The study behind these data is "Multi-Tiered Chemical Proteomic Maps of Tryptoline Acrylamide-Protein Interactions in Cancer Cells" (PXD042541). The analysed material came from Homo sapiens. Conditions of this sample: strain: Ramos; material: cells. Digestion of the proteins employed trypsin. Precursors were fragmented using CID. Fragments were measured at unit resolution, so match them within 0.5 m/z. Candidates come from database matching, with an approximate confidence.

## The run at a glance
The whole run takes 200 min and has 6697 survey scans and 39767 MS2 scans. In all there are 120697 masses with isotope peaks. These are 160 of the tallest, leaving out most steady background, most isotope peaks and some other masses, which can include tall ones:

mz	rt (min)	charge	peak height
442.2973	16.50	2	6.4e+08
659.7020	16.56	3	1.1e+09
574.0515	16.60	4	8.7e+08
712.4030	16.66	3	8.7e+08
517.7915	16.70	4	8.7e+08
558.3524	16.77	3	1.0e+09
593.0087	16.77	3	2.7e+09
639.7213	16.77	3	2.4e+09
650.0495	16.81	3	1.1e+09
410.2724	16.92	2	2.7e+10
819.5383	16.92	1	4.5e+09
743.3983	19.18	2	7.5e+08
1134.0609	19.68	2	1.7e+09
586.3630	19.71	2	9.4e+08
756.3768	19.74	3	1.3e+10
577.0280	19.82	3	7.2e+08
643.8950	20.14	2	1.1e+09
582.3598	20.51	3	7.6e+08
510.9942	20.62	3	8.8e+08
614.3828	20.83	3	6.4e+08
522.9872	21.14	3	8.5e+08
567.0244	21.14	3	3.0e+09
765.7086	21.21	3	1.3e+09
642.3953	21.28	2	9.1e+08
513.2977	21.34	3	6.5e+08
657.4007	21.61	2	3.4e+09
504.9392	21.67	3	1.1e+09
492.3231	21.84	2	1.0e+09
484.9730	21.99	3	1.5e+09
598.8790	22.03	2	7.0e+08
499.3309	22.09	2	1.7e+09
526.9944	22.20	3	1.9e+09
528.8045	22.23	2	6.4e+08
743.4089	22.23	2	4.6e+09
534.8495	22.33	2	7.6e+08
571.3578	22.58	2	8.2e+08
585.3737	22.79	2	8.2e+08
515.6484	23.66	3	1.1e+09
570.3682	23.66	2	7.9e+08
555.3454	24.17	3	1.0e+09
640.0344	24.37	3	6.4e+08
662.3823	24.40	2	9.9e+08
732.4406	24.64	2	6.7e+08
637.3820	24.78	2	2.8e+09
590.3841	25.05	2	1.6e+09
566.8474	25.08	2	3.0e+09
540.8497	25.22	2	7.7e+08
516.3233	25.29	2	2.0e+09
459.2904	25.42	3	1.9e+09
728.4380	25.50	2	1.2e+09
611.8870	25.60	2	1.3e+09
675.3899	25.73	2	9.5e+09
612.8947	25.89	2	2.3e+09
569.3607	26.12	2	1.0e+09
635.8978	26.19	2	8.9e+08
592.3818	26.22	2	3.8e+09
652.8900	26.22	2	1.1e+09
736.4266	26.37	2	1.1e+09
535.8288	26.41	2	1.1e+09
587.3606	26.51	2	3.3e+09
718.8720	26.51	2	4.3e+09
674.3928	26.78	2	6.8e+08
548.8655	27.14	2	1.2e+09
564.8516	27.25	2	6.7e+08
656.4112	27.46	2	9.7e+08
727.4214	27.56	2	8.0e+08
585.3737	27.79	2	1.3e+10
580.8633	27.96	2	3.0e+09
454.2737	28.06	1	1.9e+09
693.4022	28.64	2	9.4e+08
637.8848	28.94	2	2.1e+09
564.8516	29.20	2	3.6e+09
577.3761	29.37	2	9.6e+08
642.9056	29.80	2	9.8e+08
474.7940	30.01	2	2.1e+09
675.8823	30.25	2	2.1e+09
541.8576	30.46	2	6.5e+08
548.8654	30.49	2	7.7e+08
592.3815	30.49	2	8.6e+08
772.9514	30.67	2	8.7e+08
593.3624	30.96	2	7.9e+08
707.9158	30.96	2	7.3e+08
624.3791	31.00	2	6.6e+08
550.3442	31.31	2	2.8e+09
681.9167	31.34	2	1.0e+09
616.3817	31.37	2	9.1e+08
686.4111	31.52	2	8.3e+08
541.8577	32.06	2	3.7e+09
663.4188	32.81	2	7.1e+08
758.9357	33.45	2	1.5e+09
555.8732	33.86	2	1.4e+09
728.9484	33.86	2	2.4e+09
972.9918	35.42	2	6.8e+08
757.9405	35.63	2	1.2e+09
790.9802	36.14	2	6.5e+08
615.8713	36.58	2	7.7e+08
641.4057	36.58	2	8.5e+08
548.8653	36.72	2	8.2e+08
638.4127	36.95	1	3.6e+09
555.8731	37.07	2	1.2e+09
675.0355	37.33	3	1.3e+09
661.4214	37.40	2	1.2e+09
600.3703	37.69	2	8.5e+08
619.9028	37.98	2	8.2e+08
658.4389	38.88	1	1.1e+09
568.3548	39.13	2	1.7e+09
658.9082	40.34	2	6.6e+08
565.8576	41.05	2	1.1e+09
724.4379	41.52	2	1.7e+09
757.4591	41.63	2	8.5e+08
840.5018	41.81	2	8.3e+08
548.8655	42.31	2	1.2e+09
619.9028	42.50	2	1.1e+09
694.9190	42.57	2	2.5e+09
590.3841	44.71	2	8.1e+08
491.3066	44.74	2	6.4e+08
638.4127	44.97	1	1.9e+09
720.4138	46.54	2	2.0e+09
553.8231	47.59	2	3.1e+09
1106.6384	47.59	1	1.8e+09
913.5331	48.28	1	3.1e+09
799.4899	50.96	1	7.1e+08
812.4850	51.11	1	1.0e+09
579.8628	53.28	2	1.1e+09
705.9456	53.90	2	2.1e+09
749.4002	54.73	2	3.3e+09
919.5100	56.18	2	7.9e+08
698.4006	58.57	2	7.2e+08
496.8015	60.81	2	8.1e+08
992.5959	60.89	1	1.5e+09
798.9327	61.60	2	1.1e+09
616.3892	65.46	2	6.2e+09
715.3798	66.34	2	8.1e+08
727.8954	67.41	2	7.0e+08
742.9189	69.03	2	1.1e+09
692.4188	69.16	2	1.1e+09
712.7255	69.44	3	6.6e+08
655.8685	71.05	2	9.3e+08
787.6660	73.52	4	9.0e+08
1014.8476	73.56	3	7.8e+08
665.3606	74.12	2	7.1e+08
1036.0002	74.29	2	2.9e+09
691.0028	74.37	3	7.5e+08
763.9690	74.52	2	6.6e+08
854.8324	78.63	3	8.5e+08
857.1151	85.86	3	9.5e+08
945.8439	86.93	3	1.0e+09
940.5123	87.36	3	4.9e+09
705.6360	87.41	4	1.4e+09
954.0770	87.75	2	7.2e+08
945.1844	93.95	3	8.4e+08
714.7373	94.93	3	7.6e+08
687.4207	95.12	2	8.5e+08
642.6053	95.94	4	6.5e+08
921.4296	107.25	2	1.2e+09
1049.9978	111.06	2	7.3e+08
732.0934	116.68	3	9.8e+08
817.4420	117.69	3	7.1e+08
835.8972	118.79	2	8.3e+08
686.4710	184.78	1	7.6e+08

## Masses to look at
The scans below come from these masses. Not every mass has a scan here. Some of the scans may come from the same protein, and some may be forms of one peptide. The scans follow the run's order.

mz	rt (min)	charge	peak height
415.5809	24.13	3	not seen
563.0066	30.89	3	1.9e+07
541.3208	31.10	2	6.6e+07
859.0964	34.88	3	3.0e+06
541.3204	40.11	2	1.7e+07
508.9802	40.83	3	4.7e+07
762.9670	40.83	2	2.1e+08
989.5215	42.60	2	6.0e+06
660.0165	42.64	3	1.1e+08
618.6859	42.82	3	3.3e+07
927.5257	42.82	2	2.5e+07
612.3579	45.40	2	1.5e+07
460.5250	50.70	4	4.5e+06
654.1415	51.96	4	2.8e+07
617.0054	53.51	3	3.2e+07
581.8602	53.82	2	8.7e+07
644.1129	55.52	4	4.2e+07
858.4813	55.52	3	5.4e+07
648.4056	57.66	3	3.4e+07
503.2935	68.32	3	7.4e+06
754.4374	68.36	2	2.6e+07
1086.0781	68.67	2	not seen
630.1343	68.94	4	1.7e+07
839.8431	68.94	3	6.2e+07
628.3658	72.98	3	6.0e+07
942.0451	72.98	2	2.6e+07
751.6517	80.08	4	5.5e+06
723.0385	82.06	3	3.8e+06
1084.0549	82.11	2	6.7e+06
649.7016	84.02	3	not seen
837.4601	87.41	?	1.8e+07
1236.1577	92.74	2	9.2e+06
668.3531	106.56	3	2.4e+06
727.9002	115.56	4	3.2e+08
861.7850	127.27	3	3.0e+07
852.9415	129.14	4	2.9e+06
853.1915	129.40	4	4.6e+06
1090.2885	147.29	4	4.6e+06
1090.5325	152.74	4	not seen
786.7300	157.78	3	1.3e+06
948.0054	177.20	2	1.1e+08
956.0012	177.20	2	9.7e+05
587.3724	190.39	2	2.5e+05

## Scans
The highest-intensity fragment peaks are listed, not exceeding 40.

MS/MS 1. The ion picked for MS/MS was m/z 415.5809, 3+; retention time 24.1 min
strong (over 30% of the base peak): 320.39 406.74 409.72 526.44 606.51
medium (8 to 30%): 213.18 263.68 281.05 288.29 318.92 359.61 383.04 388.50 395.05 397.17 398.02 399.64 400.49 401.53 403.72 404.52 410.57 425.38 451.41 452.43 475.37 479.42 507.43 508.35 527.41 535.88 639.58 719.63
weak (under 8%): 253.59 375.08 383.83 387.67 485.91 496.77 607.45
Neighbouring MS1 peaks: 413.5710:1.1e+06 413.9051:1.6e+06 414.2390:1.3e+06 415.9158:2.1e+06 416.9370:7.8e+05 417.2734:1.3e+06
Likeliest peptide: [TMTpro]-DSVLTHLR
Confidence: 99%
Source protein: ATP-binding cassette sub-family G member 1 (ABCG1, P45844)
Ion assignments:
m/z 288.29: y2
m/z 320.39: y5^2
m/z 409.72: parent-18^3
m/z 425.38: y3
m/z 479.42: a2 or b6^2
m/z 507.43: b2
m/z 508.35: b2 isotope
m/z 526.44: y4
m/z 527.41: y4 isotope
m/z 535.88: b7^2
m/z 606.51: b3
m/z 607.45: b3 isotope
m/z 639.58: y5
m/z 719.63: b4

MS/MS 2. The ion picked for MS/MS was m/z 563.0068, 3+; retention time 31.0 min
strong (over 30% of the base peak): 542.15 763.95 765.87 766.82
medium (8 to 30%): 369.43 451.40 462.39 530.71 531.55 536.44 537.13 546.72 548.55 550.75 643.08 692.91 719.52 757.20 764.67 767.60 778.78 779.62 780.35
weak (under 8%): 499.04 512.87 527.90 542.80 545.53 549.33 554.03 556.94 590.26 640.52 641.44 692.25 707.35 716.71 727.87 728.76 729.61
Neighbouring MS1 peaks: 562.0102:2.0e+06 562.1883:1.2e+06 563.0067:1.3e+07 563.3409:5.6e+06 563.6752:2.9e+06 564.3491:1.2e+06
Likeliest peptide: no peptide assigned

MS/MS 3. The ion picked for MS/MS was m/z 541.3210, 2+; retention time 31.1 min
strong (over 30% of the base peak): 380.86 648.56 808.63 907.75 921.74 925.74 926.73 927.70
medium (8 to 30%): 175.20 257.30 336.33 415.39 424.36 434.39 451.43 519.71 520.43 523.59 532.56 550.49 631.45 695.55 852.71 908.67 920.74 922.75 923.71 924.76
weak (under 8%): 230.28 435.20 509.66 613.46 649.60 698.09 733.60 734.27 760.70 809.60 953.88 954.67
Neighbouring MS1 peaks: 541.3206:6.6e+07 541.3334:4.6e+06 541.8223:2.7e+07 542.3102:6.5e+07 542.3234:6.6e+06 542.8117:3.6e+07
Likeliest peptide: [TMTpro]-EGGFIVR
Confidence: 90%
Source protein: Tyrosine-protein kinase BTK (BTK, Q06187)
Ion assignments:
m/z 175.20: y1
m/z 257.30: y2-17
m/z 434.39: b1
m/z 435.20: b1 isotope
m/z 520.43: a3
m/z 532.56: parent-18^2
m/z 631.45: y6-17
m/z 648.56: y6
m/z 649.60: y6 isotope
m/z 695.55: b4
m/z 808.63: b5
m/z 809.60: b5 isotope
m/z 907.75: b6
m/z 908.67: b6 isotope

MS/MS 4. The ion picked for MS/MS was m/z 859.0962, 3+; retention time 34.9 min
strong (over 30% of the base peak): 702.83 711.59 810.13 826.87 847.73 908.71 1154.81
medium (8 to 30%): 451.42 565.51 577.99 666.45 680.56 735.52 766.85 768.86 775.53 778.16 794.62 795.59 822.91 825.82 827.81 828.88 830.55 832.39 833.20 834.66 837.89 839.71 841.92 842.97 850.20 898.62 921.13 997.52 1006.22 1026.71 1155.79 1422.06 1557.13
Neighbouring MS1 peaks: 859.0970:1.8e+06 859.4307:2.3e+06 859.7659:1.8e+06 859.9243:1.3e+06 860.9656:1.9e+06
Likeliest peptide: [TMTpro]-MNGQYQQPTDSLNNDNK[TMTpro]
Confidence: 99%
Source protein: Ubiquitin carboxyl-terminal hydrolase 22 (USP22, Q9UPT9)
Ion assignments:
m/z 451.42: y1
m/z 565.51: y2
m/z 577.99: b7^2
m/z 680.56: y3
m/z 711.59: y10^2
m/z 735.52: b4
m/z 775.53: y11^2
m/z 778.16: b11^2
m/z 794.62: y4
m/z 825.82: b12-18^2
m/z 830.55: y12-18^2
m/z 834.66: b12^2
m/z 839.71: y12^2
m/z 898.62: b5
m/z 908.71: y5
m/z 921.13: y13^2
m/z 1006.22: b15^2
m/z 1026.71: b6
m/z 1154.81: b7
m/z 1155.79: b7 isotope

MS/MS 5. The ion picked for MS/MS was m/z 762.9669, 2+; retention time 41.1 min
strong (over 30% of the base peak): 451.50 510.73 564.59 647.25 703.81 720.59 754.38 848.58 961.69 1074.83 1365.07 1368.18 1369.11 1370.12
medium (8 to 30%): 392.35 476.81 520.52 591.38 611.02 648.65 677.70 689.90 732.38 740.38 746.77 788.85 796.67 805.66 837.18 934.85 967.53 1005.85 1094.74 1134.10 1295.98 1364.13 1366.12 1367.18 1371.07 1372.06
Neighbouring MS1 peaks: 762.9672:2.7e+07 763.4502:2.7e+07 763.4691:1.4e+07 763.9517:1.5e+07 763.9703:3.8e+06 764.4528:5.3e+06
Likeliest peptide: [TMTpro]-SQAEQLLK[TMTpro]
Confidence: 99%
Source protein: Tyrosine-protein kinase BTK (BTK, Q06187)
Ion assignments:
m/z 392.35: b1
m/z 451.50: y1
m/z 520.52: b2
m/z 564.59: y2
m/z 591.38: b3
m/z 677.70: y3
m/z 720.59: b4
m/z 754.38: parent-18^2
m/z 805.66: y4
m/z 848.58: b5
m/z 934.85: y5
m/z 961.69: b6
m/z 1005.85: y6
m/z 1074.83: b7

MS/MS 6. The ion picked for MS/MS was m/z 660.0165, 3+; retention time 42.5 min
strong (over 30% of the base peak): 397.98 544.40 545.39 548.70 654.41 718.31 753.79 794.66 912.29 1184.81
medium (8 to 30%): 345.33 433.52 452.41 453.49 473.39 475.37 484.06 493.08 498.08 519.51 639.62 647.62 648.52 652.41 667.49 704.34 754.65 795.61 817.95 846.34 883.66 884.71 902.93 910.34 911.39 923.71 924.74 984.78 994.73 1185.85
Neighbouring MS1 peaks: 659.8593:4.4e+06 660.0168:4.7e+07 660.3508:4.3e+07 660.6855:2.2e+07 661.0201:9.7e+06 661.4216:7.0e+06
Likeliest peptide: [TMTpro]-FTNSETAEHIAQGLR
Confidence: 99%
Source protein: Tyrosine-protein kinase BTK (BTK, Q06187)
Ion assignments:
m/z 345.33: y3
m/z 397.98: y7^2
m/z 452.41: b1
m/z 453.49: y8-18^2
m/z 473.39: y4
m/z 493.08: b6^2
m/z 498.08: y9^2
m/z 519.51: b7-18^2
m/z 544.40: y5
m/z 545.39: y5 isotope
m/z 548.70: y10^2
m/z 639.62: a3 or y6-18
m/z 647.62: y12-18^2
m/z 654.41: parent-18^3
m/z 667.49: b3
m/z 718.31: b10^2
m/z 753.79: b11^2
m/z 794.66: y7
m/z 795.61: y7 isotope
m/z 846.34: b13^2
m/z 883.66: b5
m/z 884.71: b5 isotope
m/z 902.93: b14^2
m/z 923.71: y8
m/z 924.74: y8 isotope
m/z 984.78: b6
m/z 994.73: y9
m/z 1184.81: b8
m/z 1185.85: b8 isotope

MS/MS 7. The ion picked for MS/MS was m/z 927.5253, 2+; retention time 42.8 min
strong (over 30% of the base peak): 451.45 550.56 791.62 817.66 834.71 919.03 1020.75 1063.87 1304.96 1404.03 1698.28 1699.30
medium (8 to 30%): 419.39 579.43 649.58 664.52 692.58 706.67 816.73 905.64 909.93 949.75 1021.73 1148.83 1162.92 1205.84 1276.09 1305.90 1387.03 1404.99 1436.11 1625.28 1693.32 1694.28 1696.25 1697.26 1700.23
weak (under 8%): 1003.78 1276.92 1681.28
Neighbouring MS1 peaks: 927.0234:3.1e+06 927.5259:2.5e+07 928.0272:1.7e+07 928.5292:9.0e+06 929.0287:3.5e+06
Likeliest peptide: [TMTpro]-NC[Carbamidomethyl]LVNDQGVVK[TMTpro]
Confidence: 99%
Source protein: Tyrosine-protein kinase BTK (BTK, Q06187)
Ion assignments:
m/z 419.39: b1
m/z 451.45: y1
m/z 550.56: y2
m/z 579.43: b2
m/z 649.58: y3
m/z 664.52: a3
m/z 692.58: b3
m/z 706.67: y4
m/z 791.62: b4
m/z 816.73: y5-18
m/z 817.66: y5-17
m/z 834.71: y5
m/z 905.64: b5
m/z 949.75: y6
m/z 1003.78: b6-17
m/z 1020.75: b6
m/z 1021.73: b6 isotope
m/z 1063.87: y7
m/z 1148.83: b7
m/z 1162.92: y8
m/z 1205.84: b8
m/z 1276.09: y9
m/z 1304.96: b9
m/z 1305.90: b9 isotope
m/z 1404.03: b10
m/z 1404.99: b10 isotope
m/z 1436.11: y10

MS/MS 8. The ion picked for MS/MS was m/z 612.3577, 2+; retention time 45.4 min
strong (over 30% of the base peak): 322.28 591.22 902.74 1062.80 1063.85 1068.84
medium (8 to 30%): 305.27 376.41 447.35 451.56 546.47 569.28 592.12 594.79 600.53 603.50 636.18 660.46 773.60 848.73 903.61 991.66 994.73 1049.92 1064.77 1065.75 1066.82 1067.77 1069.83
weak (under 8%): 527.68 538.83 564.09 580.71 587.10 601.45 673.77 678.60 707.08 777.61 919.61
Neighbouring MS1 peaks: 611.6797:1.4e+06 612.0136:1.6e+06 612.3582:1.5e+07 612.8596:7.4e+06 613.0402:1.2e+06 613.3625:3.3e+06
Likeliest peptide: [TMTpro]-AAVNIEFR
Confidence: 99%
Source protein: ATP-binding cassette sub-family G member 1 (ABCG1, P45844)
Ion assignments:
m/z 305.27: y2-17
m/z 322.28: y2
m/z 376.41: b1
m/z 447.35: b2
m/z 546.47: b3
m/z 603.50: parent-18^2
m/z 660.46: b4
m/z 678.60: y5
m/z 773.60: b5
m/z 777.61: y6
m/z 902.74: b6
m/z 903.61: b6 isotope

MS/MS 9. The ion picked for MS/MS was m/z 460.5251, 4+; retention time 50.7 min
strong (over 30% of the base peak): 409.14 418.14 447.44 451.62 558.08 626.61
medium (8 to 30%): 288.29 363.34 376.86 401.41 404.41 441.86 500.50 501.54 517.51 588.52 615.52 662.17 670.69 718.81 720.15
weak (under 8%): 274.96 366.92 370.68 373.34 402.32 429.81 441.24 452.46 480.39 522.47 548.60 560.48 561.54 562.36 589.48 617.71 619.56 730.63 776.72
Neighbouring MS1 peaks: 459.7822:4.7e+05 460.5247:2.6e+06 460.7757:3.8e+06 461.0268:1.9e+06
Likeliest peptide: [TMTpro]-VLAHIRDDDVIIR
Confidence: 99%
Source protein: Disintegrin and metalloproteinase domain-containing protein 17 (ADAM17, P78536)
Ion assignments:
m/z 288.29: y2
m/z 363.34: b4^2
m/z 401.41: y3
m/z 402.32: y3 isotope
m/z 404.41: b1
m/z 409.14: b8^3
m/z 418.14: y10^3
m/z 447.44: b9^3
m/z 500.50: y4
m/z 517.51: b2
m/z 558.08: y9^2
m/z 560.48: a3
m/z 588.52: b3
m/z 589.48: b3 isotope
m/z 615.52: y5
m/z 626.61: y10^2
m/z 662.17: y11^2
m/z 670.69: b9^2
m/z 718.81: y12^2
m/z 720.15: b10^2
m/z 730.63: y6
m/z 776.72: b11^2

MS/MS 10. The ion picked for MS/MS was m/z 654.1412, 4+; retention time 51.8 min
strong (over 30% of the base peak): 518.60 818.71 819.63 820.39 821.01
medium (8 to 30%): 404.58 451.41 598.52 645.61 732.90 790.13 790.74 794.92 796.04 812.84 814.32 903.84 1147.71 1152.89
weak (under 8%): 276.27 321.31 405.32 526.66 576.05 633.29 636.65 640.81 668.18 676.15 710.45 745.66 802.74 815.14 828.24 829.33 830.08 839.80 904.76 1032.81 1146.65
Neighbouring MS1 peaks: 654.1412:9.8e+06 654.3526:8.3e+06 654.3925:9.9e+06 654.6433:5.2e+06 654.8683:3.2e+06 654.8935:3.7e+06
Likeliest peptide: [TMTpro]-LSNK[TMTpro]VEAIDVEEAK[TMTpro]R
Confidence: 99%
Source protein: DNA replication licensing factor MCM4 (MCM4, P33991)
Ion assignments:
m/z 404.58: y4^2
m/z 518.60: y6^2
m/z 668.18: y9^2
m/z 676.15: b7^2
m/z 790.13: b9^2
m/z 839.80: b10^2
m/z 903.84: b11^2

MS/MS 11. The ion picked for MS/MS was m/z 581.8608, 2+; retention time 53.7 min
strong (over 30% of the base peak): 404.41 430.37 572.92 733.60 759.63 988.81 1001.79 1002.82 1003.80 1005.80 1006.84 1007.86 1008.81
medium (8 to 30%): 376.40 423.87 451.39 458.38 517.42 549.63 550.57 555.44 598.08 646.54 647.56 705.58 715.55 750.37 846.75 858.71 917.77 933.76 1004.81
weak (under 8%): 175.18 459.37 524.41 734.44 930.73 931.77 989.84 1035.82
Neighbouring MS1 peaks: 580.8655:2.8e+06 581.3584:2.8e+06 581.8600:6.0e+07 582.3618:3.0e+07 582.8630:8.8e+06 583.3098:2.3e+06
Likeliest peptide: [TMTpro]-VLSELAAR
Confidence: 99%
Source protein: Uncharacterized protein CXorf38 (CXorf38, Q8TB03)
Ion assignments:
m/z 175.18: y1
m/z 376.40: a1
m/z 404.41: b1
m/z 430.37: y4
m/z 517.42: b2
m/z 572.92: parent-18^2
m/z 646.54: y6
m/z 705.58: a4
m/z 715.55: b4-18
m/z 733.60: b4
m/z 734.44: b4 isotope
m/z 759.63: y7
m/z 846.75: b5
m/z 917.77: b6
m/z 988.81: b7
m/z 989.84: b7 isotope

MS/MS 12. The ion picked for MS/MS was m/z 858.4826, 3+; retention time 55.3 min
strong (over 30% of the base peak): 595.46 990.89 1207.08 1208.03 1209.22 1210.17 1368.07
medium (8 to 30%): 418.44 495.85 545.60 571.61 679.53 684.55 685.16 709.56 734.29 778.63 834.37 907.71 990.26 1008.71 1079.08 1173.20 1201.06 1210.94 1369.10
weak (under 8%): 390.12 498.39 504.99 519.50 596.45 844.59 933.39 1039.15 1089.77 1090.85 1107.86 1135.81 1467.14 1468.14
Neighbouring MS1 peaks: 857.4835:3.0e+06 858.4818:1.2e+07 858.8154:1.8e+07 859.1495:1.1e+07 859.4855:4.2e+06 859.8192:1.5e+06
Likeliest peptide: [TMTpro]-ITC[Carbamidomethyl]VETVVPEK[TMTpro]NPPPER
Confidence: 99%
Source protein: Tyrosine-protein kinase BTK (BTK, Q06187)
Ion assignments:
m/z 390.12: b4^2
m/z 418.44: b1
m/z 498.39: y4
m/z 504.99: b6^2
m/z 519.50: b2
m/z 571.61: y7^2
m/z 595.46: y5
m/z 596.45: y5 isotope
m/z 679.53: b3
m/z 684.55: y9^2
m/z 709.56: y6
m/z 734.29: y10^2
m/z 778.63: b4
m/z 834.37: y12^2
m/z 907.71: b5
m/z 933.39: b11^2
m/z 990.26: b12^2
m/z 1008.71: b6
m/z 1089.77: b7-18
m/z 1107.86: b7
m/z 1135.81: b15^2
m/z 1368.07: y9
m/z 1369.10: y9 isotope
m/z 1467.14: y10
m/z 1468.14: y10 isotope

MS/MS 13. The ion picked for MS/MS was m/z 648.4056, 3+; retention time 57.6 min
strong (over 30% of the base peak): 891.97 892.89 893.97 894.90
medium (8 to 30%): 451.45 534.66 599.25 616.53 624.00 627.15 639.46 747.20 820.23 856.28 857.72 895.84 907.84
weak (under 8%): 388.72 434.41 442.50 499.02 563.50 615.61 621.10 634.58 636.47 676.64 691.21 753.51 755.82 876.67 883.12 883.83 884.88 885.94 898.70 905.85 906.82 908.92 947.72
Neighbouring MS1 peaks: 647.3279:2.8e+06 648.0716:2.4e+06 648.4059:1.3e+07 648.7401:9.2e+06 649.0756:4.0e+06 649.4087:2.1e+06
Likeliest peptide: [TMTpro]-EELAEALK[TMTpro]K[TMTpro]
Confidence: 99%
Source protein: DNA replication licensing factor MCM4 (MCM4, P33991)
Ion assignments:
m/z 442.50: y2^2
m/z 451.45: y1
m/z 499.02: y3^2
m/z 534.66: y4^2
m/z 563.50: b2
m/z 599.25: y5^2
m/z 634.58: y6^2
m/z 676.64: b3
m/z 691.21: y7^2
m/z 755.82: y8^2
m/z 876.67: b5
m/z 883.83: y2
m/z 947.72: b6

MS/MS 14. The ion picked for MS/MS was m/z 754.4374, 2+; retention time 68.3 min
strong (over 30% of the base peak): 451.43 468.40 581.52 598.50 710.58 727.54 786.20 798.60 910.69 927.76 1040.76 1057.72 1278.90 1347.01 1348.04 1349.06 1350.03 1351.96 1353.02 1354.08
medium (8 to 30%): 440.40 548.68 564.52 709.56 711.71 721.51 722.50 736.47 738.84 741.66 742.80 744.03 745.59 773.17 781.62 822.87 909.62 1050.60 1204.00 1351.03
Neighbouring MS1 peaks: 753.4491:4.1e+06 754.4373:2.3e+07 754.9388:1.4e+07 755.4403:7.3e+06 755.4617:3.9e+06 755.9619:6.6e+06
Likeliest peptide: [TMTpro]-YLEAEFK[TMTpro]
Confidence: 99%
Source protein: Nonsense-mediated mRNA decay factor SMG5 (SMG5, Q9UPR3)
Ion assignments:
m/z 440.40: a1
m/z 451.43: y1
m/z 468.40: b1
m/z 564.52: b2-17
m/z 581.52: b2
m/z 598.50: y2
m/z 709.56: y3-18
m/z 710.58: b3
m/z 711.71: b3 isotope
m/z 727.54: y3
m/z 745.59: parent-18^2
m/z 781.62: b4
m/z 798.60: y4
m/z 909.62: y5-18
m/z 910.69: b5
m/z 927.76: y5
m/z 1040.76: y6
m/z 1057.72: b6

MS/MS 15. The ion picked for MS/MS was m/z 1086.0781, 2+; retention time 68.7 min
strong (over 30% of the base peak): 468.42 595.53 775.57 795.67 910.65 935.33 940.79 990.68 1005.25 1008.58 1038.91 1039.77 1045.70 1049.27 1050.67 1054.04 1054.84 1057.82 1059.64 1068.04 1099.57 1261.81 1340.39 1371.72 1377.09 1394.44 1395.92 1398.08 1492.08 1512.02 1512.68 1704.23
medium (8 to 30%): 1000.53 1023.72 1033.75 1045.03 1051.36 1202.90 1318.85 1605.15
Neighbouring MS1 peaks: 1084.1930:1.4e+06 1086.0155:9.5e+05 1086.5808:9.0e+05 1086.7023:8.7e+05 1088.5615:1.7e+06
Likeliest peptide: [TMTpro]-YVLDDEYTSSVGSK[TMTpro]
Confidence: 99%
Source protein: Tyrosine-protein kinase BTK (BTK, Q06187)
Ion assignments:
m/z 468.42: b1
m/z 595.53: y3
m/z 795.67: b4
m/z 910.65: b5
m/z 1039.77: b6
m/z 1202.90: b7
m/z 1261.81: y9
m/z 1492.08: y11
m/z 1605.15: y12
m/z 1704.23: y13

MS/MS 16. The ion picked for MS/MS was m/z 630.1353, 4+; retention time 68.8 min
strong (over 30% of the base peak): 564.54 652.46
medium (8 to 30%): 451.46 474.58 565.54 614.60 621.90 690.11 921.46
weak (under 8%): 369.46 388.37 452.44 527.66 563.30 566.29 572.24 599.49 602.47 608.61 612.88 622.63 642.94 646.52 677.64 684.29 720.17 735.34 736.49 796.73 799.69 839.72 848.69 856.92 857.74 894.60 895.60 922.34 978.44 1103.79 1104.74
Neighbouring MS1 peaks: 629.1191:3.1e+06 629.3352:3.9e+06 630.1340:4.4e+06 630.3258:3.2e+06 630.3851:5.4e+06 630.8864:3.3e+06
Likeliest peptide: [TMTpro]-K[TMTpro]PLPPTPEEDQILK[TMTpro]
Confidence: 99%
Source protein: Tyrosine-protein kinase BTK (BTK, Q06187)
Ion assignments:
m/z 369.46: b1^2
m/z 451.46: y1
m/z 452.44: y1 isotope
m/z 474.58: b3^2
m/z 564.54: y2
m/z 565.54: y2 isotope
m/z 621.90: b6^2
m/z 677.64: y3
m/z 735.34: b8^2
m/z 799.69: b9^2
m/z 921.46: b11^2

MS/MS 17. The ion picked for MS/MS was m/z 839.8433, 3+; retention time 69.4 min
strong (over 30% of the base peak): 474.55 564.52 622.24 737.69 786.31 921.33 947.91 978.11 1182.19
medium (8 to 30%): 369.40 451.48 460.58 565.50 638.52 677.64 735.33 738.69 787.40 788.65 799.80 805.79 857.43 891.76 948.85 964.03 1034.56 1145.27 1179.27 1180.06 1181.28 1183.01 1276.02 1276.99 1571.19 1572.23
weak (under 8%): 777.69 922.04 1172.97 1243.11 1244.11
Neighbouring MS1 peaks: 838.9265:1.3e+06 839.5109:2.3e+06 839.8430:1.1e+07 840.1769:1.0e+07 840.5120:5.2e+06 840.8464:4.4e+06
The same neutral mass as scan 16, at another charge. Shared peaks include that scan's b3^2, b6^2, b8^2, b9^2, b11^2, y1, y2 and y3.
Likeliest peptide: [TMTpro]-K[TMTpro]PLPPTPEEDQILK[TMTpro]
Confidence: 99%
Source protein: Tyrosine-protein kinase BTK (BTK, Q06187)
Ion assignments:
m/z 369.40: b1^2
m/z 451.48: y1
m/z 474.55: b3^2
m/z 564.52: y2
m/z 565.50: y2 isotope
m/z 622.24: b6^2
m/z 638.52: y8^2
m/z 677.64: y3
m/z 735.33: b8^2
m/z 737.69: b1 or y10^2
m/z 786.31: y11^2
m/z 799.80: b9^2
m/z 805.79: y4
m/z 857.43: b10^2
m/z 921.33: b11^2
m/z 947.91: b3
m/z 948.85: b3 isotope
m/z 1034.56: b13^2
m/z 1243.11: b6
m/z 1276.02: y8
m/z 1276.99: y8 isotope
m/z 1571.19: y11
m/z 1572.23: y11 isotope

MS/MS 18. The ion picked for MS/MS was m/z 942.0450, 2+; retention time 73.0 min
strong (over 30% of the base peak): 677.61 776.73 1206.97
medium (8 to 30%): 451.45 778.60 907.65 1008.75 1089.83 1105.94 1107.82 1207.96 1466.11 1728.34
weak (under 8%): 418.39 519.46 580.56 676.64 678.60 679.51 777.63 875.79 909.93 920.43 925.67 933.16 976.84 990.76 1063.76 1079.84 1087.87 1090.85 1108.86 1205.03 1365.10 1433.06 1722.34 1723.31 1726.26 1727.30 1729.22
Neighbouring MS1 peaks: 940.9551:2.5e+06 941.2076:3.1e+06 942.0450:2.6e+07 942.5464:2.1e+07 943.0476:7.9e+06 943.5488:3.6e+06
Against scan 12, this peptide measures about 690.35 Da lighter. The peaks in common include scan 12's b1, b2, b4, b5, b6 and b7. Shifted by that mass: scan 12's y9 to 677.61 (y3 here), y10 to 776.73 (y4 here).
Likeliest peptide: [TMTpro]-ITC[Carbamidomethyl]VETVVPEK[TMTpro]
Confidence: 99%
Source protein: Tyrosine-protein kinase BTK (BTK, Q06187)
Ion assignments:
m/z 418.39: b1
m/z 451.45: y1
m/z 519.46: b2
m/z 580.56: y2
m/z 677.61: y3
m/z 678.60: y3 isotope
m/z 776.73: y4
m/z 777.63: y4 isotope
m/z 778.60: b4
m/z 875.79: y5
m/z 907.65: b5
m/z 933.16: parent-18^2
m/z 976.84: y6
m/z 990.76: b6-18
m/z 1008.75: b6
m/z 1079.84: a7
m/z 1087.87: y7-18
m/z 1089.83: b7-18
m/z 1090.85: b7-18 isotope
m/z 1105.94: y7
m/z 1107.82: b7
m/z 1108.86: b7 isotope
m/z 1205.03: y8
m/z 1206.97: b8
m/z 1207.96: b8 isotope
m/z 1433.06: b10
m/z 1466.11: y10

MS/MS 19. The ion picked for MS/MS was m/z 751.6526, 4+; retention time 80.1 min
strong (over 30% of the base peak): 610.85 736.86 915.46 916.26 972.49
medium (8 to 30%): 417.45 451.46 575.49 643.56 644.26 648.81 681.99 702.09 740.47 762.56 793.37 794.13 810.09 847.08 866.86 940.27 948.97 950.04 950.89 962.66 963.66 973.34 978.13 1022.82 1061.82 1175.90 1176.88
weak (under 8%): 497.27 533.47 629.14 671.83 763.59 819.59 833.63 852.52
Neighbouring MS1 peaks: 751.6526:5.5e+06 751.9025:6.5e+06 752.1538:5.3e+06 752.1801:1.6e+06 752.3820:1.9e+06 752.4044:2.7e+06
Likeliest peptide: [TMTpro]-DLGGDAEVNPFLWHRPSEEVK[TMTpro]
Confidence: 99%
Source protein: ATP-binding cassette sub-family G member 1 (ABCG1, P45844)
Ion assignments:
m/z 451.46: y1
m/z 497.27: y6^2
m/z 533.47: b2
m/z 643.56: y8^2
m/z 648.81: y13^3
m/z 671.83: b15^3
m/z 736.86: y9^2
m/z 762.56: b5
m/z 763.59: b5 isotope
m/z 793.37: y10^2
m/z 833.63: b6
m/z 866.86: y11^2
m/z 915.46: y12^2
m/z 962.66: b7
m/z 972.49: y13^2
m/z 1061.82: b8
m/z 1175.90: b9
m/z 1176.88: b9 isotope

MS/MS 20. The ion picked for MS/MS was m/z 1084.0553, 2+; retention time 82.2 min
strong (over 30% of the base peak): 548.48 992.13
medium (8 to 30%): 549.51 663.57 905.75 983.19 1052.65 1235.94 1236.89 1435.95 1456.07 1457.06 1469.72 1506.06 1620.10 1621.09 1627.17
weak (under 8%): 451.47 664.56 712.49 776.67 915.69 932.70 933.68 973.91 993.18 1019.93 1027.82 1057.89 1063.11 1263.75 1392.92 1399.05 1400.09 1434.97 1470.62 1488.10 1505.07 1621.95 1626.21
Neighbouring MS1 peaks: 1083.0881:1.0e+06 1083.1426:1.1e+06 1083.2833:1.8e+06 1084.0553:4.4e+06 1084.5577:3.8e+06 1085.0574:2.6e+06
Likeliest peptide: NAPSTAGLGYGSWEIDPK[TMTpro]
Confidence: 99%
Source protein: Tyrosine-protein kinase BTK (BTK, Q06187)
Ion assignments:
m/z 451.47: y1
m/z 548.48: y2
m/z 549.51: y2 isotope
m/z 663.57: y3
m/z 664.56: y3 isotope
m/z 712.49: b8
m/z 776.67: y4
m/z 905.75: y5
m/z 915.69: b10-17
m/z 932.70: b10
m/z 933.68: b10 isotope
m/z 1235.94: y8
m/z 1399.05: y9
m/z 1400.09: y9 isotope
m/z 1456.07: y10
m/z 1505.07: b15
m/z 1620.10: b16
m/z 1626.21: y12

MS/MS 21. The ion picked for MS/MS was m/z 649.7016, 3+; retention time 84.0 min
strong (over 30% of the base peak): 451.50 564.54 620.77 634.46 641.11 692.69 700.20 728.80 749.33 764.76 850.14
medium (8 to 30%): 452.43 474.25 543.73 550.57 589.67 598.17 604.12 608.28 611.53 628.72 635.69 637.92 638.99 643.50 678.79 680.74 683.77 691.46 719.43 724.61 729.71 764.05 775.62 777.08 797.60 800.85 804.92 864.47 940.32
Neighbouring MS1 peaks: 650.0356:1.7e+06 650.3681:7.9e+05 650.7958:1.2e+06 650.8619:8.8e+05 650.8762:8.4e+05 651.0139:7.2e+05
Likeliest peptide: YGSIAGLAELGHDVIK[TMTpro]
Confidence: 99%
Source protein: Transcription initiation factor TFIID subunit 6 (TAF6, P49848)
Ion assignments:
m/z 451.50: y1
m/z 452.43: y1 isotope
m/z 474.25: b5-18
m/z 564.54: y2
m/z 692.69: b14^2
m/z 700.20: y10^2
m/z 728.80: y11^2
m/z 749.33: b15^2
m/z 764.05: y12^2
m/z 864.47: y14^2

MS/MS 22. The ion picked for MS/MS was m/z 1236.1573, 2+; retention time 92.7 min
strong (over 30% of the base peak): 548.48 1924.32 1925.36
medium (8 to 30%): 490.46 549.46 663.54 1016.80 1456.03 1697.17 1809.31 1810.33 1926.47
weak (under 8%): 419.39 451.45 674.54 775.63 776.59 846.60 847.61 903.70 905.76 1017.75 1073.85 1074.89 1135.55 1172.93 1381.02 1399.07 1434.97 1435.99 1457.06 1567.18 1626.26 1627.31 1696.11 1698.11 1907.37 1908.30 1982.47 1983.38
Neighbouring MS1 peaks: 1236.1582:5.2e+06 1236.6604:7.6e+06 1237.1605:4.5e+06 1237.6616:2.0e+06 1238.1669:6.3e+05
Relative to scan 20, the neutral mass is about 304.20 Da heavier. The peaks in common include scan 20's y1, y2, y3, y4, y5, y9, y10 and y12. Shifted by that mass: that scan's b8 to 1016.80, b15 to 1809.31, b16 to 1924.32.
Likeliest peptide: [TMTpro]-NAPSTAGLGYGSWEIDPK[TMTpro]
Confidence: 99%
Source protein: Tyrosine-protein kinase BTK (BTK, Q06187)
Ion assignments:
m/z 419.39: b1
m/z 451.45: y1
m/z 490.46: b2
m/z 548.48: y2
m/z 549.46: y2 isotope
m/z 663.54: y3
m/z 674.54: b4
m/z 775.63: b5
m/z 776.59: y4
m/z 846.60: b6
m/z 847.61: b6 isotope
m/z 903.70: b7
m/z 905.76: y5
m/z 1016.80: b8
m/z 1017.75: b8 isotope
m/z 1399.07: y9
m/z 1456.03: y10
m/z 1457.06: y10 isotope
m/z 1567.18: b13
m/z 1626.26: y12
m/z 1696.11: b14
m/z 1697.17: y13
m/z 1698.11: y13 isotope
m/z 1809.31: b15
m/z 1810.33: b15 isotope
m/z 1924.32: b16
m/z 1982.47: y16
m/z 1983.38: y16 isotope

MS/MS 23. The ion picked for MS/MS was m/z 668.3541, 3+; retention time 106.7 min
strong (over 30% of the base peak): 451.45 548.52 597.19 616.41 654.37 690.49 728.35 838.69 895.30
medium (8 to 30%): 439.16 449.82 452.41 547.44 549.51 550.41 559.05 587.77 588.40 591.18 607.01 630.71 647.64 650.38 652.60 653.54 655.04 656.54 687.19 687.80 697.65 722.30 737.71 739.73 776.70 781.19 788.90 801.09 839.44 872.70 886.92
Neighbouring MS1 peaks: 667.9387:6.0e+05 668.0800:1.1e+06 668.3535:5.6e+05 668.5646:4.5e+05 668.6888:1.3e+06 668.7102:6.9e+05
Likeliest peptide: DVLDSEGYLLFYHK[TMTpro]
Confidence: 99%
Source protein: Ubiquitin carboxyl-terminal hydrolase 22 (USP22, Q9UPT9) (or a close relative)
Ion assignments:
m/z 451.45: y1
m/z 452.41: y1 isotope
m/z 588.40: y2
m/z 597.19: y12^3
m/z 737.71: y9^2
m/z 781.19: y10^2
m/z 838.69: y11^2
m/z 895.30: y12^2

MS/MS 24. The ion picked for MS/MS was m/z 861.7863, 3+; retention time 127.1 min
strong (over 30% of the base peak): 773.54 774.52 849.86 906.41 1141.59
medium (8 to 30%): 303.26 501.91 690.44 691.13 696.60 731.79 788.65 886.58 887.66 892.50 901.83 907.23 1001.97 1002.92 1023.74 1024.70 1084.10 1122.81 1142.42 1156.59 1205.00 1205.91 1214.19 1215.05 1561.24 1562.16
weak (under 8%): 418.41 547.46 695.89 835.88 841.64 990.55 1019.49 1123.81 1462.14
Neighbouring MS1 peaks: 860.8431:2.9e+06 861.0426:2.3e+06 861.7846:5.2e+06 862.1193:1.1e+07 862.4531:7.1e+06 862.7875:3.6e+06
Likeliest peptide: [TMTpro]-IEQLLTSDWAVHIPEEDQR
Confidence: 99%
Source protein: Uncharacterized protein CXorf38 (CXorf38, Q8TB03)
Ion assignments:
m/z 303.26: y2
m/z 690.44: y11^2
m/z 695.89: b9^2
m/z 731.79: b10^2
m/z 773.54: y6
m/z 774.52: y6 isotope
m/z 788.65: b4
m/z 849.86: b12^2
m/z 886.58: y7
m/z 887.66: y7 isotope
m/z 901.83: b5
m/z 906.41: b13^2
m/z 1023.74: y8
m/z 1024.70: y8 isotope
m/z 1122.81: y9
m/z 1141.59: b17^2
m/z 1205.00: b8
m/z 1205.91: b8 isotope
m/z 1462.14: b10
m/z 1561.24: b11
m/z 1562.16: b11 isotope

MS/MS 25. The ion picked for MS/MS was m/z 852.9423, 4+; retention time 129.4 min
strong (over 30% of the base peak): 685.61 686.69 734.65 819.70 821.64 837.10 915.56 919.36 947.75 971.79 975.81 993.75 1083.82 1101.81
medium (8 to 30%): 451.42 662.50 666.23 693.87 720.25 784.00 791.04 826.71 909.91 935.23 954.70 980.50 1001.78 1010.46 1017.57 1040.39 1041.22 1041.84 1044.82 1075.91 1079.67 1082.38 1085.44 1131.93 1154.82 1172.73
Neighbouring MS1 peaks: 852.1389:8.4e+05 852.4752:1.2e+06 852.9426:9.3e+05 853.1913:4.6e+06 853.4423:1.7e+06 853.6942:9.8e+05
Likeliest peptide: [TMTpro]-VEELGDLAQAHIQQLSEAAGEDDHFLIR
Confidence: 99%
Source protein: RAB7A-interacting MON1-CCZ1 complex subunit 1 (RIMOC1, A6NDU8)
Ion assignments:
m/z 662.50: b3
m/z 666.23: b10^2
m/z 685.61: y5
m/z 734.65: b11^2
m/z 821.64: y22^3
m/z 915.56: y7
m/z 919.36: b14^2
m/z 947.75: b6
m/z 971.79: y17^2
m/z 975.81: b15^2
m/z 1010.46: b16-18^2
m/z 1040.39: y18^2
m/z 1044.82: y8
m/z 1075.91: y19^2
m/z 1083.82: b17^2
m/z 1101.81: y9
m/z 1131.93: b8
m/z 1154.82: b19^2 or y10-18
m/z 1172.73: y10

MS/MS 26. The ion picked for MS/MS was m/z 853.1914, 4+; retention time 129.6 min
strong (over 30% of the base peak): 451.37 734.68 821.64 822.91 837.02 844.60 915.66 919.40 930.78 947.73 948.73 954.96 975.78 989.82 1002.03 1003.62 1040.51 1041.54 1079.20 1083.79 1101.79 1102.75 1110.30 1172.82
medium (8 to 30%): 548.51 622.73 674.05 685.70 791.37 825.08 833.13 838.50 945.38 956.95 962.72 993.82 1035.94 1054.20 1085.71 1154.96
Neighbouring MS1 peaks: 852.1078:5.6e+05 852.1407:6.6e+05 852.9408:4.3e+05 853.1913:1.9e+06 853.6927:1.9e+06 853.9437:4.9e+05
Likeliest peptide: [TMTpro]-VEELGDLAQAHIQQLSEAAGEDDHFLIR with an M+1 precursor
Confidence: 98%
Source protein: RAB7A-interacting MON1-CCZ1 complex subunit 1 (RIMOC1, A6NDU8)
Ion assignments:
m/z 548.51: y4
m/z 622.73: y11^2
m/z 685.70: y5
m/z 734.68: b11^2
m/z 791.37: b12^2
m/z 821.64: y22^3
m/z 915.66: y7
m/z 919.40: b14^2
m/z 947.73: b6
m/z 948.73: b6 isotope
m/z 954.96: b24^3
m/z 962.72: y17-18^2
m/z 975.78: b15^2
m/z 1040.51: y18^2
m/z 1079.20: b27^3
m/z 1083.79: b17^2
m/z 1101.79: y9
m/z 1102.75: y9 isotope
m/z 1154.96: b19^2
m/z 1172.82: y10

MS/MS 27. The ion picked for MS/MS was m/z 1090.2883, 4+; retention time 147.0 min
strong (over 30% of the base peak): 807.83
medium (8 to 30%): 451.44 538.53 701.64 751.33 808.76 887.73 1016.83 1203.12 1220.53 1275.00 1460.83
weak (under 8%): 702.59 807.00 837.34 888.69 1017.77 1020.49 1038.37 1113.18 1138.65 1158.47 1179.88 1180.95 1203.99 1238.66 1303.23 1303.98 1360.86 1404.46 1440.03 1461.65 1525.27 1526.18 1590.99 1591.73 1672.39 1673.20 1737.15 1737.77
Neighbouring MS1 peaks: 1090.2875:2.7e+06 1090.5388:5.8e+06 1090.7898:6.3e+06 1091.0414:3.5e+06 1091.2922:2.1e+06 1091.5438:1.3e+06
Likeliest peptide: [TMTpro]-DK[TMTpro]NGQEGYIPSNYVTEAEDSIEMYEWYSK[TMTpro]
Confidence: 90%
Source protein: Tyrosine-protein kinase BTK (BTK, Q06187)
Ion assignments:
m/z 451.44: y1
m/z 538.53: y2
m/z 701.64: y3
m/z 702.59: y3 isotope
m/z 751.33: b8^2
m/z 807.83: b9^2
m/z 887.73: y4
m/z 888.69: y4 isotope
m/z 1016.83: y5
m/z 1017.77: y5 isotope
m/z 1038.37: b13^2
m/z 1179.88: y6
m/z 1180.95: y6 isotope
m/z 1203.12: b16^2
m/z 1440.03: y8

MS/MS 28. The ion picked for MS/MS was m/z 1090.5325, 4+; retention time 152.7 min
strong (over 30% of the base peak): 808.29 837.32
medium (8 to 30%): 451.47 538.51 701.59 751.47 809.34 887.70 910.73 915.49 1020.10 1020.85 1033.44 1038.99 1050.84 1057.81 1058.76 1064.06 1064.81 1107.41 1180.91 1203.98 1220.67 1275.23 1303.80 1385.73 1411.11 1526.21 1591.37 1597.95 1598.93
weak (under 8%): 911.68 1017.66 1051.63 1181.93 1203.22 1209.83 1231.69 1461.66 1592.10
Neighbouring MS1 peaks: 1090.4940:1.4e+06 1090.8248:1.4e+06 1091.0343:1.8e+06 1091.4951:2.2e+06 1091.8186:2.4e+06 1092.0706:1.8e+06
Compared with scan 27, this peptide measures about 0.98 Da heavier. Shared peaks include scan 27's b8^2, b9^2, b16^2, y1, y2, y3 and y4.
Likeliest peptide: [TMTpro]-DK[TMTpro]N[Deamidated]GQEGYIPSNYVTEAEDSIEMYEWYSK[TMTpro]
Confidence: 70%
Runners-up: [TMTpro]-DK[TMTpro]NGQ[Deamidated]EGYIPSNYVTEAEDSIEMYEWYSK[TMTpro] [5%]; something unlisted [25%]
Source protein: Tyrosine-protein kinase BTK (BTK, Q06187), if the peptide is right
Ion assignments, assuming the first:
m/z 451.47: y1
m/z 538.51: y2
m/z 701.59: y3
m/z 751.47: b8^2
m/z 808.29: b9^2
m/z 887.70: y4
m/z 1038.99: b13^2
m/z 1203.22: b16^2
m/z 1597.95: b9-17
m/z 1598.93: b9-17 isotope

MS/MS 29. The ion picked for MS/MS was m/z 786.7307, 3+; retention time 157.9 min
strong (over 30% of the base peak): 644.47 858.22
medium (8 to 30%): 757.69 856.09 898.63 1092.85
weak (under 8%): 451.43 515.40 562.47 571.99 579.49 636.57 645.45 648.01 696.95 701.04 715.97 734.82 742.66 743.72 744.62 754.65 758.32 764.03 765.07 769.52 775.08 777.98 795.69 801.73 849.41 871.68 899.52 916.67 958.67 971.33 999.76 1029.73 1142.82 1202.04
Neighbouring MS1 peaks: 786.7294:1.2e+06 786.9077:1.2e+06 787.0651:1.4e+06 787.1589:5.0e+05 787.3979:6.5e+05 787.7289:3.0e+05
Likeliest peptide: [TMTpro]-GDEYFILEESNLPWWR
Confidence: 99%
Source protein: Tyrosine-protein kinase BTK (BTK, Q06187)
Ion assignments:
m/z 636.57: b8^2
m/z 644.47: y4
m/z 645.45: y4 isotope
m/z 701.04: b9^2
m/z 744.62: b10^2
m/z 757.69: y5
m/z 769.52: b4
m/z 795.69: y12^2
m/z 801.73: b11^2
m/z 858.22: b12^2
m/z 871.68: y6
m/z 898.63: b5-18
m/z 899.52: b5-18 isotope
m/z 916.67: b5
m/z 958.67: y7
m/z 1029.73: b6
m/z 1092.85: b15^2
m/z 1142.82: b7

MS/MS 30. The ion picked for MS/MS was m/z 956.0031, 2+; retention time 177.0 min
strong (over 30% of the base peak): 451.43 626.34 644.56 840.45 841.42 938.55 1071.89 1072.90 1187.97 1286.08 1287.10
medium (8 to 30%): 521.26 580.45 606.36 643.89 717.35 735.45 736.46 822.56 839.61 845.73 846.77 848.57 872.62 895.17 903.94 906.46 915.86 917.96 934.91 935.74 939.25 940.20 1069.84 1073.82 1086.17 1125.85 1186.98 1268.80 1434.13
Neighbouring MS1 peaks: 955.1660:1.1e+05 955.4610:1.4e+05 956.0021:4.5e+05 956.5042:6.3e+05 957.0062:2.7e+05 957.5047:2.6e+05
Likeliest peptide: [TMTpro]-ILLSNILDVM[Oxidation]DEES
Confidence: 90%
Source protein: Tyrosine-protein kinase BTK (BTK, Q06187)
Ion assignments:
m/z 626.34: y5
m/z 644.56: b3
m/z 840.45: y7
m/z 845.73: b5
m/z 1071.89: b7
m/z 1186.98: b8
m/z 1286.08: b9

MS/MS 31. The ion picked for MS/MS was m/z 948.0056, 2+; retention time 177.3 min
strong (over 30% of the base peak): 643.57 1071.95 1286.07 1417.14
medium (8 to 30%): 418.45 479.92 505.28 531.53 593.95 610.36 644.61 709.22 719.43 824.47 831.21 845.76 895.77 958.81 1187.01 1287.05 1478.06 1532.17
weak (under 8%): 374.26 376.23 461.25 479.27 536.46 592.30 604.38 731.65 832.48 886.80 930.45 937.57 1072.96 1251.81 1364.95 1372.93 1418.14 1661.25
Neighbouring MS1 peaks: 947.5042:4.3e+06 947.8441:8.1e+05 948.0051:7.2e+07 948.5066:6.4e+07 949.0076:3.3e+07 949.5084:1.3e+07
Compared with scan 30, this peptide measures about 16.00 Da lighter. Shared peaks include that scan's b5, b7, b8 and b9. Moved by the same mass: that scan's y5 to 610.36, y7 to 824.47.
Likeliest peptide: [TMTpro]-ILLSNILDVMDEES
Confidence: 99%
Source protein: Tyrosine-protein kinase BTK (BTK, Q06187)
Ion assignments:
m/z 418.45: b1
m/z 461.25: y4-18
m/z 479.27: y4
m/z 531.53: b2
m/z 592.30: y5-18
m/z 610.36: y5
m/z 709.22: y6
m/z 731.65: b4
m/z 824.47: y7
m/z 845.76: b5
m/z 937.57: y8
m/z 958.81: b6
m/z 1071.95: b7
m/z 1072.96: b7 isotope
m/z 1187.01: b8
m/z 1251.81: y11
m/z 1286.07: b9
m/z 1287.05: b9 isotope
m/z 1364.95: y12
m/z 1417.14: b10
m/z 1418.14: b10 isotope
m/z 1478.06: y13
m/z 1532.17: b11
m/z 1661.25: b12

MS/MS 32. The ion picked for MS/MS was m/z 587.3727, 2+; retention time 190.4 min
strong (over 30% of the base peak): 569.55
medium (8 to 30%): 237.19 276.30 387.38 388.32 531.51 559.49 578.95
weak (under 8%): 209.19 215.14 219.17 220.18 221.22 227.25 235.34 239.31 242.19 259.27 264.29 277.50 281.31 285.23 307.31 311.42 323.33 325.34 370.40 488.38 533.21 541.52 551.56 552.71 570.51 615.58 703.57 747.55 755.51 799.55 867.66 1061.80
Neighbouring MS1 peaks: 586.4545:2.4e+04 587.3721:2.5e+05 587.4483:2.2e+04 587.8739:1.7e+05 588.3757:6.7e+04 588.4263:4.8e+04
Likeliest peptide: [TMTpro]-GPRAVLTR
Confidence: 15%
Runners-up: [TMTpro]-LLQPSRR [5%]; something unlisted [80%]
Ion assignments, assuming the first:
m/z 259.27: y2-17
m/z 276.30: y2
m/z 488.38: y4
m/z 541.52: y5-18
m/z 559.49: y5
m/z 615.58: b3

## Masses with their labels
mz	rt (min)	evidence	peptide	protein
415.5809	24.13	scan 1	[TMTpro]-DSVLTHLR	ABCG1
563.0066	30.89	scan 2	unknown	-
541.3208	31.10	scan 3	[TMTpro]-EGGFIVR	BTK
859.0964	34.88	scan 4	[TMTpro]-MNGQYQQPTDSLNNDNK[TMTpro]	USP22
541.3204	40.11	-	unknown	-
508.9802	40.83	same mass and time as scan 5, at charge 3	[TMTpro]-SQAEQLLK[TMTpro]	BTK
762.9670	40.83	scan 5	[TMTpro]-SQAEQLLK[TMTpro]	BTK
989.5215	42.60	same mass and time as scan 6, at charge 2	[TMTpro]-FTNSETAEHIAQGLR	BTK
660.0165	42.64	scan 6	[TMTpro]-FTNSETAEHIAQGLR	BTK
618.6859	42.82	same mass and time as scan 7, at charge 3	[TMTpro]-NC[Carbamidomethyl]LVNDQGVVK[TMTpro]	BTK
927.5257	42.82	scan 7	[TMTpro]-NC[Carbamidomethyl]LVNDQGVVK[TMTpro]	BTK
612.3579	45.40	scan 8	[TMTpro]-AAVNIEFR	ABCG1
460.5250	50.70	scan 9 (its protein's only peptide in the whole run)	[TMTpro]-VLAHIRDDDVIIR	ADAM17 (rests on one peptide)
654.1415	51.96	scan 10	[TMTpro]-LSNK[TMTpro]VEAIDVEEAK[TMTpro]R	MCM4
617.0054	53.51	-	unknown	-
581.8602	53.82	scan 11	[TMTpro]-VLSELAAR	CXorf38
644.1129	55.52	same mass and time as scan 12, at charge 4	[TMTpro]-ITC[Carbamidomethyl]VETVVPEK[TMTpro]NPPPER	BTK
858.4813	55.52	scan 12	[TMTpro]-ITC[Carbamidomethyl]VETVVPEK[TMTpro]NPPPER	BTK
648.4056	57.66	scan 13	[TMTpro]-EELAEALK[TMTpro]K[TMTpro]	MCM4
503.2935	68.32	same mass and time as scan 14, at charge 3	[TMTpro]-YLEAEFK[TMTpro]	SMG5
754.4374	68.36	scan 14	[TMTpro]-YLEAEFK[TMTpro]	SMG5
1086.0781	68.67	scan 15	[TMTpro]-YVLDDEYTSSVGSK[TMTpro]	BTK
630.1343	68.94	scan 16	[TMTpro]-K[TMTpro]PLPPTPEEDQILK[TMTpro]	BTK
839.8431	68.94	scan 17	[TMTpro]-K[TMTpro]PLPPTPEEDQILK[TMTpro]	BTK
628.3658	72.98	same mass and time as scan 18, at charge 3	[TMTpro]-ITC[Carbamidomethyl]VETVVPEK[TMTpro]	BTK
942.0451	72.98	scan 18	[TMTpro]-ITC[Carbamidomethyl]VETVVPEK[TMTpro]	BTK
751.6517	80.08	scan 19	[TMTpro]-DLGGDAEVNPFLWHRPSEEVK[TMTpro]	ABCG1
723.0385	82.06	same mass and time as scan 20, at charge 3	NAPSTAGLGYGSWEIDPK[TMTpro]	BTK
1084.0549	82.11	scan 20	NAPSTAGLGYGSWEIDPK[TMTpro]	BTK
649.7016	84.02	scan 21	YGSIAGLAELGHDVIK[TMTpro]	TAF6
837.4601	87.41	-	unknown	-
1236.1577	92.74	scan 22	[TMTpro]-NAPSTAGLGYGSWEIDPK[TMTpro]	BTK
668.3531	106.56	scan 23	DVLDSEGYLLFYHK[TMTpro]	USP22 (or a close relative)
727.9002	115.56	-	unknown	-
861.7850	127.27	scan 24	[TMTpro]-IEQLLTSDWAVHIPEEDQR	CXorf38
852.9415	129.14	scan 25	[TMTpro]-VEELGDLAQAHIQQLSEAAGEDDHFLIR	RIMOC1
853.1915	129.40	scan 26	[TMTpro]-VEELGDLAQAHIQQLSEAAGEDDHFLIR with an M+1 precursor	RIMOC1
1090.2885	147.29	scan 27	[TMTpro]-DK[TMTpro]NGQEGYIPSNYVTEAEDSIEMYEWYSK[TMTpro]	BTK
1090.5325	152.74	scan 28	[TMTpro]-DK[TMTpro]N[Deamidated]GQEGYIPSNYVTEAEDSIEMYEWYSK[TMTpro] (uncertain)	BTK, if the peptide is right
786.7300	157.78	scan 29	[TMTpro]-GDEYFILEESNLPWWR	BTK
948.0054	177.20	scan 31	[TMTpro]-ILLSNILDVMDEES	BTK
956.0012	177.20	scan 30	[TMTpro]-ILLSNILDVM[Oxidation]DEES	BTK
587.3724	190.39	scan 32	[TMTpro]-GPRAVLTR (only a guess)	-

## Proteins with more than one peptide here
- Scans 1, 8 and 19: 3 peptides of ATP-binding cassette sub-family G member 1 (ABCG1, P45844). These scans cover residues 73-80, 356-376 and 419-426 of its 678 residues.
- Scans 3, 5, 6, 7, 12, 15, 16, 17, 18, 20, 22, 27, 29, 30 and 31: 12 peptides of Tyrosine-protein kinase BTK (BTK, Q06187). These scans cover residues 61-77, 186-199, 238-253, 256-284, 289-296, 301-307, 383-400, 526-536, 545-558, 601-615 and 646-659 of its 659 residues. Scan 28 may belong here too.
- Scans 4 and 23: 2 peptides of Ubiquitin carboxyl-terminal hydrolase 22 (USP22, Q9UPT9). These scans cover residues 446-462 and 506-519 of its 525 residues. 1 of the peptides could also come from a close relative.
- Scans 10 and 13: 2 peptides of DNA replication licensing factor MCM4 (MCM4, P33991). These scans cover residues 749-763 and 799-807 of its 863 residues.
- Scans 11 and 24: 2 peptides of Uncharacterized protein CXorf38 (CXorf38, Q8TB03). These scans cover residues 2-9 and 205-223 of its 319 residues.